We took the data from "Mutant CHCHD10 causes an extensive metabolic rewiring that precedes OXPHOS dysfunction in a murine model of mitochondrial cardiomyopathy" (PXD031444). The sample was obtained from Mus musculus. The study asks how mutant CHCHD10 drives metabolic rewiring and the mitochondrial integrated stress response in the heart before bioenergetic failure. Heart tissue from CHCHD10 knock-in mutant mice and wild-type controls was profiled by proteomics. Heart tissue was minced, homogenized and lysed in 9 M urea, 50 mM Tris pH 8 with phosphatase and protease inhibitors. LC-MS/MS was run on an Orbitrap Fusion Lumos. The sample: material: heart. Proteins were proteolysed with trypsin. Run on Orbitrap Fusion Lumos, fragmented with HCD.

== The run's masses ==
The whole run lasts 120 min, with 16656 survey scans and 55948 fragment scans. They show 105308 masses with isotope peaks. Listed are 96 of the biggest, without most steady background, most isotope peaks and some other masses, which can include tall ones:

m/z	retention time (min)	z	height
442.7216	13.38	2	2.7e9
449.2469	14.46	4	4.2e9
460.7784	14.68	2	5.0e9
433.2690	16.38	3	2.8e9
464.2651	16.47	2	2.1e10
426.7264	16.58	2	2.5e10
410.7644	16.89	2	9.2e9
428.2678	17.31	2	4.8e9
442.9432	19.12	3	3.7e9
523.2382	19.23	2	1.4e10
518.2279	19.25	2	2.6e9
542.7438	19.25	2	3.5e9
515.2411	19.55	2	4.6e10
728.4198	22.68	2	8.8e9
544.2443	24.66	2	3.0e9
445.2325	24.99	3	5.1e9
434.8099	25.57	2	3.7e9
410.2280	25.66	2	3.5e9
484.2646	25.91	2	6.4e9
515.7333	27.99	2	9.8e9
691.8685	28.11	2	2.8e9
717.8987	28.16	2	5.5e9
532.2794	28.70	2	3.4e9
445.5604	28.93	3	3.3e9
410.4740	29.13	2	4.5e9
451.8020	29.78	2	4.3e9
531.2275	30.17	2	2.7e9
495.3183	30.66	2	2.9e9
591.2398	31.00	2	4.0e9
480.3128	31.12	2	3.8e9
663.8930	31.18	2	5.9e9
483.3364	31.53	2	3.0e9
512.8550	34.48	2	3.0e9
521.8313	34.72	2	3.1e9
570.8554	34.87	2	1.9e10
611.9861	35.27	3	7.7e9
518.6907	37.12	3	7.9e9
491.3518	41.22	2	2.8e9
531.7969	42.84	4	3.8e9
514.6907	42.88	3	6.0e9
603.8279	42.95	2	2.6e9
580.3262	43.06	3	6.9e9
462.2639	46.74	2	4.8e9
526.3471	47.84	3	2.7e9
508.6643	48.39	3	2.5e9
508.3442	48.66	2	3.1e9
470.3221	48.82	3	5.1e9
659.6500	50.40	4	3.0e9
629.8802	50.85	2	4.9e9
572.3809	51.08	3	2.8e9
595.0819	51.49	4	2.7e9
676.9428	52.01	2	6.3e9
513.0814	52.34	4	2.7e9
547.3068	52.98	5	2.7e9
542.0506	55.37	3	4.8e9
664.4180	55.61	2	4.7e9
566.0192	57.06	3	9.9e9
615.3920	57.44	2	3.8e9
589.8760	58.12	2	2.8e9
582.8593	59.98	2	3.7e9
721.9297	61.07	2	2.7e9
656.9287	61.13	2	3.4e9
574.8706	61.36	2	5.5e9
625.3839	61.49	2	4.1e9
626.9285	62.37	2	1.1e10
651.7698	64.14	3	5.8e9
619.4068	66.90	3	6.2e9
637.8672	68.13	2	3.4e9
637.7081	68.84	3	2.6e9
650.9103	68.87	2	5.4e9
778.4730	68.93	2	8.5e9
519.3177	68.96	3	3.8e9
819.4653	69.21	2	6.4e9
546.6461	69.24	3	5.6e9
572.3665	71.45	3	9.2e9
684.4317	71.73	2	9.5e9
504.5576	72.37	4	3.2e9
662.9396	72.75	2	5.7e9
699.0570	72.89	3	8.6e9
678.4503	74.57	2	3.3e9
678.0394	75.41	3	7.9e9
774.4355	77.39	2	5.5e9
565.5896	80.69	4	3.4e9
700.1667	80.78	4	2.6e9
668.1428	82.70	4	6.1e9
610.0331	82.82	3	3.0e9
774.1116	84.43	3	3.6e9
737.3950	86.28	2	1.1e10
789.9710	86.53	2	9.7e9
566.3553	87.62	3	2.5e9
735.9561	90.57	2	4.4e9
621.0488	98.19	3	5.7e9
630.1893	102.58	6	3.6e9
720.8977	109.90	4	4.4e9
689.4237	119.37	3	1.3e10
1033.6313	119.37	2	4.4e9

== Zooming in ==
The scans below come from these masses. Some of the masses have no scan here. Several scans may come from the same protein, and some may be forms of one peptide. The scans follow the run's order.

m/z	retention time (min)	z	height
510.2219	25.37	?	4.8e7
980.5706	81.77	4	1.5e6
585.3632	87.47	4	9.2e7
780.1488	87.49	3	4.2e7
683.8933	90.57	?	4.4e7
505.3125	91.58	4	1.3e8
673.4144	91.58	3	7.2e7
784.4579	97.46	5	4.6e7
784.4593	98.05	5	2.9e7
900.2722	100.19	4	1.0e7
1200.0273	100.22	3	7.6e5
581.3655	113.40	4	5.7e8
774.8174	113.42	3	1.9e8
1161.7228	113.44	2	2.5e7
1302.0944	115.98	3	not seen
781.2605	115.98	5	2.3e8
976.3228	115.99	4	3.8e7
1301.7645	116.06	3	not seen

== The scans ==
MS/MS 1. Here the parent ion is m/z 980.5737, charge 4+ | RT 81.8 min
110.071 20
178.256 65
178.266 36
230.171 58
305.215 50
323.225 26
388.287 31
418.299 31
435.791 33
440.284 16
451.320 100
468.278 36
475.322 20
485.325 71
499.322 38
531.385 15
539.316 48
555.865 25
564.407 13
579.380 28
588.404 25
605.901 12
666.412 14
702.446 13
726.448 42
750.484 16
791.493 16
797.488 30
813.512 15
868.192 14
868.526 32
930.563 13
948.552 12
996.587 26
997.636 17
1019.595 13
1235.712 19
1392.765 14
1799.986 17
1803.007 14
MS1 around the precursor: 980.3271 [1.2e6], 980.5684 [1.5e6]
Matched peaks:
- y1 +K[TMTpro], 451.320
- y2 +Q, 579.380
- y3 +F, 726.448
- y4 +A, 797.488
- y5 +A, 868.526
- y6 +Q, 996.587
- y9 +PAA, 1235.712
- b1 +[TMTpro]-L, 418.299
- b2 +L, 531.385
- b3 +G, 588.404
- b4 +N, 702.446
- b7-CH4SO, 997.636
- imm H, 110.071
- tag ion, 305.215
Best match: [TMTpro]-LLGNM[Oxidation]IVIVLGHHLGK[TMTpro]DFTPAAQAAFQK[TMTpro] via the M+1 peak, probability 80%
Source protein: Hemoglobin subunit beta-1 (Hbb-b1, P02088) (or a close relative), if the peptide is right

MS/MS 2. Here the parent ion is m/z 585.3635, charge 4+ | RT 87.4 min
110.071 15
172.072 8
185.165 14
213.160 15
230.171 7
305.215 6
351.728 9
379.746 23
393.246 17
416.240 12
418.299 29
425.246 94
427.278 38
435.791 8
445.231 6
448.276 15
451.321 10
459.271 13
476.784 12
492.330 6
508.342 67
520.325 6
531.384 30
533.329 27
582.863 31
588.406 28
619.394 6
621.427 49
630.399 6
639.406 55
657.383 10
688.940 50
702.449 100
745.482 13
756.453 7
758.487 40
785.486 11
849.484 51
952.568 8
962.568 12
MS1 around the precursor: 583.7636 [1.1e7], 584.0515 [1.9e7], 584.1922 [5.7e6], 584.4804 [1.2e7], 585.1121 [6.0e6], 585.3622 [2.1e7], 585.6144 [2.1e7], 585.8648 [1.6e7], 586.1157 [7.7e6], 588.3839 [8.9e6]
Matched peaks:
- y1 +K[TMTpro], 451.321
- y2 +G, 508.342
- y3 +L, 621.427
- y4 +H, 758.487
- y4++, 379.746
- y5++ +H, 448.276
- y6 +G, 952.568
- y6++, 476.784
- y7++ +L, 533.329
- y8++ +V, 582.863
- y9++ +I, 639.406
- y10++ +V, 688.940
- y11++ +I, 745.482
- b1 +[TMTpro]-L, 418.299
- b2 +L, 531.384
- b3 +G, 588.406
- b4 +N, 702.449
- b5 +M[Oxidation], 849.484
- b6 +I, 962.568
- b5-CH4SO, 785.486
- internal GN, 172.072
- internal IV-CO, 185.165
- internal IV, 213.160
- internal LGHH, 445.231
- imm H, 110.071
- tag ion, 305.215
Best match: [TMTpro]-LLGNM[Oxidation]IVIVLGHHLGK[TMTpro], probability 99%
Source protein: Hemoglobin subunit beta-1 (Hbb-b1, P02088) (or a close relative)

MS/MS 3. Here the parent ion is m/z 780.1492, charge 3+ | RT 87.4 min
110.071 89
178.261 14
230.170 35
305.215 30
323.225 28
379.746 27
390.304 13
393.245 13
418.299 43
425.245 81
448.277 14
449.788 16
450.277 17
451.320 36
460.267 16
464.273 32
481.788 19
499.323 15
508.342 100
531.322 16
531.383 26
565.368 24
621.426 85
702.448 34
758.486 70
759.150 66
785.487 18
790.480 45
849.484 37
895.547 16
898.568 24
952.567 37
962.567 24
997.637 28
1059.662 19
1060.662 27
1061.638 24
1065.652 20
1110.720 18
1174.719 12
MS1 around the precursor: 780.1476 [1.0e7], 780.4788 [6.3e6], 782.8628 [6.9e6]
Same neutral mass as scan 2, at another charge and at about the same time. The peaks in common include that scan's b6, y1, y2, y3, y4, y4++, y5++ and y6.
Matched peaks:
- y1 +K[TMTpro], 451.320
- y2 +G, 508.342
- y3 +L, 621.426
- y4 +H, 758.486
- y4++, 379.746
- y5 +H, 895.547
- y5++, 448.277
- y6 +G, 952.567
- y7 +L, 1065.652
- b1 +[TMTpro]-L, 418.299
- b2 +L, 531.383
- b4 +GN, 702.448
- b5 +M[Oxidation], 849.484
- b6 +I, 962.567
- b7 +V, 1061.638
- b8 +I, 1174.719
- b5-CH4SO, 785.487
- b6-CH4SO, 898.568
- b7-CH4SO, 997.637
- b8-CH4SO, 1110.720
- a1, 390.304
- imm H, 110.071
- tag ion, 305.215
Best match: [TMTpro]-LLGNM[Oxidation]IVIVLGHHLGK[TMTpro], probability 99%
Source protein: Hemoglobin subunit beta-1 (Hbb-b1, P02088) (or a close relative)

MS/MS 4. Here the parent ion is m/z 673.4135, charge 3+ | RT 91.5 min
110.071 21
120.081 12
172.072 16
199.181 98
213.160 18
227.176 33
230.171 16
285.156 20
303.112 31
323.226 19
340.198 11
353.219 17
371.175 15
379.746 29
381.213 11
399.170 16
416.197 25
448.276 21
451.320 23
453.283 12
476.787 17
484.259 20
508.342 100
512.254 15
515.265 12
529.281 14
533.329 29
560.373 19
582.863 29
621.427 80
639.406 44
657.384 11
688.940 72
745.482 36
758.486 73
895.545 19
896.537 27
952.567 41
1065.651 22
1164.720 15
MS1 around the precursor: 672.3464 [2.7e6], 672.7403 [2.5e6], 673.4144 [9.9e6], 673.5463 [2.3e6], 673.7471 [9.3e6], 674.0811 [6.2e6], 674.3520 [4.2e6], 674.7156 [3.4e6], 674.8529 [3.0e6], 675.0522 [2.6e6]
Relative to scan 2, this peptide measures about 320.21 Da lighter. The peaks in common include that scan's y5++, y6, y6++, y7++, y8++, y9++, y10++ and y11++. Shifted by that mass: that scan's b5 to 529.281.
Matched peaks:
- y1 +K[TMTpro], 451.320
- y2 +G, 508.342
- y3 +L, 621.427
- y4 +H, 758.486
- y4++, 379.746
- y5 +H, 895.545
- y5++, 448.276
- y6 +G, 952.567
- y6++, 476.787
- y7 +L, 1065.651
- y7++, 533.329
- y8 +V, 1164.720
- y8++, 582.863
- y9++ +I, 639.406
- y10++ +V, 688.940
- y11++ +I, 745.482
- y14++ +GNM, 896.537
- b2 +LL, 227.176
- b5 +GNM, 529.281
- b4-NH3, 381.213
- b5-NH3, 512.254
- a2, 199.181
- internal GN, 172.072
- internal IV, 213.160
- internal LGN, 285.156
- internal GNM, 303.112
- internal LGNM, 416.197
- imm H, 110.071
Best match: LLGNMIVIVLGHHLGK[TMTpro], probability 99%
Source protein: Hemoglobin subunit beta-1 (Hbb-b1, P02088) (or a close relative)

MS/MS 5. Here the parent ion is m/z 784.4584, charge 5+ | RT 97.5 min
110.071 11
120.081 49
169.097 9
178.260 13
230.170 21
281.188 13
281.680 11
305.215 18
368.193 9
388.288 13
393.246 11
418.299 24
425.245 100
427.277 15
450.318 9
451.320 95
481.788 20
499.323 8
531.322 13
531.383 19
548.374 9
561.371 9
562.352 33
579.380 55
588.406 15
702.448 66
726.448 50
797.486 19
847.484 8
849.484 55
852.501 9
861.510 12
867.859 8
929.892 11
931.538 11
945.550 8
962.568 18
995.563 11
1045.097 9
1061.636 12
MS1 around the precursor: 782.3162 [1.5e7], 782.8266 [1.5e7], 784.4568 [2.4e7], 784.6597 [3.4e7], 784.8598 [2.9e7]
Compared with scan 3, the neutral mass is about 1579.83 Da heavier. Recurring here: scan 3's b1, b2, b4, b5, b6, b7 and y1.
Matched peaks:
- y1 +K[TMTpro], 451.320
- y2 +Q, 579.380
- y3 +F, 726.448
- y4 +A, 797.486
- b1 +[TMTpro]-L, 418.299
- b2 +L, 531.383
- b3 +G, 588.406
- b4 +N, 702.448
- b5 +M[Oxidation], 849.484
- b6 +I, 962.568
- b7 +V, 1061.636
- b18+++, 861.510
- y2-H2O, 561.371
- y2-NH3, 562.352
- y2-NH3++, 281.680
- b6-NH3, 945.550
- internal PA, 169.097
- internal PAAQ, 368.193
- imm H, 110.071
- imm F, 120.081
- tag ion, 305.215
Best match: [TMTpro]-LLGNM[Oxidation]IVIVLGHHLGK[TMTpro]DFTPAAQAAFQK[TMTpro], probability 90%
Source protein: Hemoglobin subunit beta-1 (Hbb-b1, P02088) (or a close relative)

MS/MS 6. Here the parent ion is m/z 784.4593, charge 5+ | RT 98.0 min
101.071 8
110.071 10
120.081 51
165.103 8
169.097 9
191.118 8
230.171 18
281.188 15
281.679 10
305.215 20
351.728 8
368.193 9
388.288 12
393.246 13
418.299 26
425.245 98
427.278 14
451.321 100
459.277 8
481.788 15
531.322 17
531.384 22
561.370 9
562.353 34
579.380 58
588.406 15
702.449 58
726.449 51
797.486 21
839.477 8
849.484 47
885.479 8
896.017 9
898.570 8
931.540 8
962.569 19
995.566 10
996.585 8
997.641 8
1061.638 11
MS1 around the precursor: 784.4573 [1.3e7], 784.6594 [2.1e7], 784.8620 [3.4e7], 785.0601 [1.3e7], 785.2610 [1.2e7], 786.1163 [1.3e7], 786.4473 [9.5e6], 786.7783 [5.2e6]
The same precursor as scan 5. The peaks in common include that scan's b4, b5, b6, b7, y1, y2, y3 and y4.
Matched peaks:
- y1 +K[TMTpro], 451.321
- y2 +Q, 579.380
- y3 +F, 726.449
- y4 +A, 797.486
- y6 +QA, 996.585
- b1 +[TMTpro]-L, 418.299
- b2 +L, 531.384
- b3 +G, 588.406
- b4 +N, 702.449
- b5 +M[Oxidation], 849.484
- b6 +I, 962.569
- b7 +V, 1061.638
- y2-H2O, 561.370
- y2-NH3, 562.353
- y2-NH3++, 281.679
- b6-CH4SO, 898.570
- b7-CH4SO, 997.641
- internal PA, 169.097
- internal PAAQ, 368.193
- imm Q, 101.071
- imm H, 110.071
- imm F, 120.081
- tag ion, 305.215
Best match: [TMTpro]-LLGNM[Oxidation]IVIVLGHHLGK[TMTpro]DFTPAAQAAFQK[TMTpro], probability 90%
Source protein: Hemoglobin subunit beta-1 (Hbb-b1, P02088) (or a close relative)

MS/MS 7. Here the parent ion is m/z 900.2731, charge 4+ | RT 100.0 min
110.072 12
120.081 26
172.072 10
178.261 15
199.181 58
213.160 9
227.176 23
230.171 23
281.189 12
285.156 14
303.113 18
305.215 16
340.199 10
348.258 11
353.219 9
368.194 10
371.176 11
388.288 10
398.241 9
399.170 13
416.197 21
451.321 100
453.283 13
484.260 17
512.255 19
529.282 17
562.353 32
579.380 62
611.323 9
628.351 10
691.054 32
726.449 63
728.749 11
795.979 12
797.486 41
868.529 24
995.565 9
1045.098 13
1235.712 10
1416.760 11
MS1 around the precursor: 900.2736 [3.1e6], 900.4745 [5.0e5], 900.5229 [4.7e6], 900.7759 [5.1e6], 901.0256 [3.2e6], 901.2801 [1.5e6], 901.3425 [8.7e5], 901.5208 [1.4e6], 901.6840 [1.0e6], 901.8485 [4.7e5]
Compared with scan 5, the neutral mass is about 320.19 Da lighter. Recurring here: that scan's y1, y2, y3 and y4. Moved by the same mass: that scan's b5 to 529.282.
Matched peaks:
- y1 +K[TMTpro], 451.321
- y2 +Q, 579.380
- y3 +F, 726.449
- y4 +A, 797.486
- y5 +A, 868.529
- y9, 1235.712
- b2 +LL, 227.176
- b4 +GN, 398.241
- b5 +M, 529.282
- y2-NH3, 562.353
- b5-NH3, 512.255
- a2, 199.181
- internal GN, 172.072
- internal IV, 213.160
- internal LGN, 285.156
- internal GNM, 303.113
- internal PAAQ, 368.194
- internal LGNM, 416.197
- imm H, 110.072
- imm F, 120.081
- tag ion, 305.215
Best match: LLGNMIVIVLGHHLGK[TMTpro]DFTPAAQAAFQK[TMTpro], probability 90%
Source protein: Hemoglobin subunit beta-1 (Hbb-b1, P02088) (or a close relative)

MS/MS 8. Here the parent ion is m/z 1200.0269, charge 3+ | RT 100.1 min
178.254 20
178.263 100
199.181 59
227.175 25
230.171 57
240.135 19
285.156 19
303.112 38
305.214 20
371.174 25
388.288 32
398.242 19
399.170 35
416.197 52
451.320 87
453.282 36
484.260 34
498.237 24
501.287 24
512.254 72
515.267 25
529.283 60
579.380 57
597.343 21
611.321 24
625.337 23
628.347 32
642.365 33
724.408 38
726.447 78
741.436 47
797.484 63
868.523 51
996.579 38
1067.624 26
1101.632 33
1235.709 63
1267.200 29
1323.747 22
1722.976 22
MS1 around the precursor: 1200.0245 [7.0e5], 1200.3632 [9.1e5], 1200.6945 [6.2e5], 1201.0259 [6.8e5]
Same neutral mass as scan 7, in a different charge state and at about the same time. The peaks in common include that scan's b4, b5, y1, y2, y3, y4, y5 and y9.
Matched peaks:
- y1 +K[TMTpro], 451.320
- y2 +Q, 579.380
- y3 +F, 726.447
- y4 +A, 797.484
- y5 +A, 868.523
- y6 +Q, 996.579
- y7 +A, 1067.624
- y9 +PA, 1235.709
- b2 +LL, 227.175
- b4 +GN, 398.242
- b5 +M, 529.283
- b6 +I, 642.365
- b7 +V, 741.436
- b5-NH3, 512.254
- b6-NH3, 625.337
- b7-NH3, 724.408
- a2, 199.181
- a5, 501.287
- internal PAA, 240.135
- internal LGN, 285.156
- internal GNM, 303.112
- internal LGNM, 416.197
- tag ion, 305.214
Best match: LLGNMIVIVLGHHLGK[TMTpro]DFTPAAQAAFQK[TMTpro], probability 90%
Source protein: Hemoglobin subunit beta-1 (Hbb-b1, P02088) (or a close relative)

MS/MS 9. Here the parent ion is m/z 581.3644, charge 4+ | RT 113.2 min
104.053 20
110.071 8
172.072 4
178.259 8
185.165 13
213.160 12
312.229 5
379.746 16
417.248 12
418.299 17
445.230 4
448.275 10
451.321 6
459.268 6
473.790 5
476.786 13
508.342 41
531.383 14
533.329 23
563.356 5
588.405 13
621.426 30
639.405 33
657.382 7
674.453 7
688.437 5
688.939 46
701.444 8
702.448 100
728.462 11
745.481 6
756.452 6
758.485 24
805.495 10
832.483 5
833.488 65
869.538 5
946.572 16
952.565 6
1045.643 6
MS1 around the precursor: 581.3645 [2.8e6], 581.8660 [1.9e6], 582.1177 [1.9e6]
Against scan 4, the neutral mass is about 304.21 Da heavier. The peaks in common include that scan's y4++, y5++, y6, y6++, y7++, y9++, y10++ and y11++. Shifted by that mass: that scan's b2 to 531.383, b5 to 833.488.
Matched peaks:
- y1 +K[TMTpro], 451.321
- y2 +G, 508.342
- y3 +L, 621.426
- y4 +H, 758.485
- y4++, 379.746
- y5++ +H, 448.275
- y6 +G, 952.565
- y6++, 476.786
- y7++ +L, 533.329
- y9++ +IV, 639.405
- y10++ +V, 688.939
- y11++ +I, 745.481
- b1 +[TMTpro]-L, 418.299
- b2 +L, 531.383
- b3 +G, 588.405
- b4 +N, 702.448
- b5 +M, 833.488
- b6 +I, 946.572
- b7 +V, 1045.643
- a4, 674.453
- a5, 805.495
- internal GN, 172.072
- internal IV-CO, 185.165
- internal IV, 213.160
- internal VIV, 312.229
- internal LGHH, 445.230
- imm M, 104.053
- imm H, 110.071
Best match: [TMTpro]-LLGNMIVIVLGHHLGK[TMTpro], probability 99%
Source protein: Hemoglobin subunit beta-1 (Hbb-b1, P02088) (or a close relative)

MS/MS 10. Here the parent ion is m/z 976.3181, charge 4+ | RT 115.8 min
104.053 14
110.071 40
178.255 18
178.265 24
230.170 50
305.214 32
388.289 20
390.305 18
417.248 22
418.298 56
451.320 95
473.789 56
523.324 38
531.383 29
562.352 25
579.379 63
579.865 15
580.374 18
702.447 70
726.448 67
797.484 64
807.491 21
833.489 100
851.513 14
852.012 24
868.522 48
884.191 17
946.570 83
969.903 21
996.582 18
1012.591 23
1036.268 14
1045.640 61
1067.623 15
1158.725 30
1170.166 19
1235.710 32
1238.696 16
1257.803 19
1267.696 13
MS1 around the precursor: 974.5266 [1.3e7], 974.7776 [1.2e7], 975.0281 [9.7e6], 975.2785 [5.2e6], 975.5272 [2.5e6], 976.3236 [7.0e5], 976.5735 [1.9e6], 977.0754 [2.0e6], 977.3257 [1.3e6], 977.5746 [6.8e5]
Against scan 7, the neutral mass is about 304.18 Da heavier. Shared peaks include scan 7's y1, y2, y3, y4, y5 and y9.
Matched peaks:
- y1 +K[TMTpro], 451.320
- y2 +Q, 579.379
- y3 +F, 726.448
- y4 +A, 797.484
- y5 +A, 868.522
- y6 +Q, 996.582
- y7 +A, 1067.623
- y9 +PA, 1235.710
- b1 +[TMTpro]-L, 418.298
- b2 +L, 531.383
- b4 +GN, 702.447
- b5 +M, 833.489
- b6 +I, 946.570
- b7 +V, 1045.640
- b8 +I, 1158.725
- b9 +V, 1257.803
- b13++, 851.513
- y2-NH3, 562.352
- a1, 390.305
- imm M, 104.053
- imm H, 110.071
- tag ion, 305.214
- b13++ 13C, 852.012
Best match: [TMTpro]-LLGNMIVIVLGHHLGK[TMTpro]DFTPAAQAAFQK[TMTpro], probability 90%
Source protein: Hemoglobin subunit beta-1 (Hbb-b1, P02088) (or a close relative)

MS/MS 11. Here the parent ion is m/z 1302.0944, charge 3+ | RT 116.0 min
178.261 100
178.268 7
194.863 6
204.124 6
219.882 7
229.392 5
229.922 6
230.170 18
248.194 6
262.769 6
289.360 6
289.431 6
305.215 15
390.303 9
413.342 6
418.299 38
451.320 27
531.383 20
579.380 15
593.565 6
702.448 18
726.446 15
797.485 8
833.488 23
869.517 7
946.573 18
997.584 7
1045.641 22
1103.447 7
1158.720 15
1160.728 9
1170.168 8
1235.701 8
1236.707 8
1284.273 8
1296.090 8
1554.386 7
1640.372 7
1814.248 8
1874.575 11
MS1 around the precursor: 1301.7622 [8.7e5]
Matched peaks:
- y1 +K[TMTpro], 451.320
- y2 +Q, 579.380
- y3 +F, 726.446
- y4 +A, 797.485
- y9, 1235.701
- b1 +[TMTpro]-L, 418.299
- b2 +L, 531.383
- b4 +GN, 702.448
- b5 +M, 833.488
- b6 +I, 946.573
- b7 +V, 1045.641
- b8 +I, 1158.720
- a1, 390.303
- tag ion, 305.215
- y9 13C, 1236.707
Best match: [TMTpro]-LLGNMIVIVLGHHLGK[TMTpro]DFTPAAQAAFQK[TMTpro] via the M+2 peak, probability 80%; or [TMTpro]-LLGNMIVIVLGHHLGK[TMTpro]DFTPAAQ[Deamidated]AAFQK[TMTpro] via the M+1 peak, probability 10%
The extra dalton could be deamidation or an isotope peak.
Source protein: Hemoglobin subunit beta-1 (Hbb-b1, P02088) (or a close relative)

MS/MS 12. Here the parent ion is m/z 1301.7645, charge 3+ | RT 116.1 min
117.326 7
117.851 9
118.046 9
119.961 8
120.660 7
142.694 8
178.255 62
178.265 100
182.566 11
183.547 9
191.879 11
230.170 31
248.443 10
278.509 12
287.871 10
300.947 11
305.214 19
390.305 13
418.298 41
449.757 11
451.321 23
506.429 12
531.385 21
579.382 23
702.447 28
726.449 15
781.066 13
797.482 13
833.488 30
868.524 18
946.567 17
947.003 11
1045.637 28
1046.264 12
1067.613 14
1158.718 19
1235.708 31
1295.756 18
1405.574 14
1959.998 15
Matched peaks:
- y1 +K[TMTpro], 451.321
- y2 +Q, 579.382
- y3 +F, 726.449
- y4 +A, 797.482
- y5 +A, 868.524
- y7 +AQ, 1067.613
- y9 +PA, 1235.708
- b1 +[TMTpro]-L, 418.298
- b2 +L, 531.385
- b4 +GN, 702.447
- b5 +M, 833.488
- b6 +I, 946.567
- b7 +V, 1045.637
- b8 +I, 1158.718
- a1, 390.305
- precursor-NH3+++, 1295.756
- tag ion, 305.214
Best match: [TMTpro]-LLGNMIVIVLGHHLGK[TMTpro]DFTPAAQAAFQK[TMTpro] via the M+1 peak, probability 99%
Source protein: Hemoglobin subunit beta-1 (Hbb-b1, P02088) (or a close relative)

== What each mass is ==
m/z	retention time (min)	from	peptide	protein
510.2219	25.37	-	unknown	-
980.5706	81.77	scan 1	[TMTpro]-LLGNM[Oxidation]IVIVLGHHLGK[TMTpro]DFTPAAQAAFQK[TMTpro] via the M+1 peak (uncertain)	Hbb-b1 (or a close relative), if the peptide is right
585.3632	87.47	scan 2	[TMTpro]-LLGNM[Oxidation]IVIVLGHHLGK[TMTpro]	Hbb-b1 (or a close relative)
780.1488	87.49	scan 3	[TMTpro]-LLGNM[Oxidation]IVIVLGHHLGK[TMTpro]	Hbb-b1 (or a close relative)
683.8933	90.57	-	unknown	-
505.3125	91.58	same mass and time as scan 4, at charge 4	LLGNMIVIVLGHHLGK[TMTpro]	Hbb-b1 (or a close relative)
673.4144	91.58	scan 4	LLGNMIVIVLGHHLGK[TMTpro]	Hbb-b1 (or a close relative)
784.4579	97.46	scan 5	[TMTpro]-LLGNM[Oxidation]IVIVLGHHLGK[TMTpro]DFTPAAQAAFQK[TMTpro]	Hbb-b1 (or a close relative)
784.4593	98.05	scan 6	[TMTpro]-LLGNM[Oxidation]IVIVLGHHLGK[TMTpro]DFTPAAQAAFQK[TMTpro]	Hbb-b1 (or a close relative)
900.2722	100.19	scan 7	LLGNMIVIVLGHHLGK[TMTpro]DFTPAAQAAFQK[TMTpro]	Hbb-b1 (or a close relative)
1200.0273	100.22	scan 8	LLGNMIVIVLGHHLGK[TMTpro]DFTPAAQAAFQK[TMTpro]	Hbb-b1 (or a close relative)
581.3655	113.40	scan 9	[TMTpro]-LLGNMIVIVLGHHLGK[TMTpro]	Hbb-b1 (or a close relative)
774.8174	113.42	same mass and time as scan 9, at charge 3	[TMTpro]-LLGNMIVIVLGHHLGK[TMTpro]	Hbb-b1 (or a close relative)
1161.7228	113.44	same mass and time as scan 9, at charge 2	[TMTpro]-LLGNMIVIVLGHHLGK[TMTpro]	Hbb-b1 (or a close relative)
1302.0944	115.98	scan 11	[TMTpro]-LLGNMIVIVLGHHLGK[TMTpro]DFTPAAQAAFQK[TMTpro] via the M+2 peak (uncertain)	Hbb-b1 (or a close relative)
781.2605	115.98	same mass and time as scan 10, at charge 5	[TMTpro]-LLGNMIVIVLGHHLGK[TMTpro]DFTPAAQAAFQK[TMTpro]	Hbb-b1 (or a close relative)
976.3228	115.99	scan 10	[TMTpro]-LLGNMIVIVLGHHLGK[TMTpro]DFTPAAQAAFQK[TMTpro]	Hbb-b1 (or a close relative)
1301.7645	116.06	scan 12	[TMTpro]-LLGNMIVIVLGHHLGK[TMTpro]DFTPAAQAAFQK[TMTpro] via the M+1 peak	Hbb-b1 (or a close relative)

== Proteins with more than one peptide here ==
- Scans 2, 3, 4, 5, 6, 7, 8, 9, 10, 11 and 12: 2 peptides of Hemoglobin subunit beta-1 (Hbb-b1, P02088). These scans cover residues 106-133 of its 147 residues. Scan 1 may belong here too.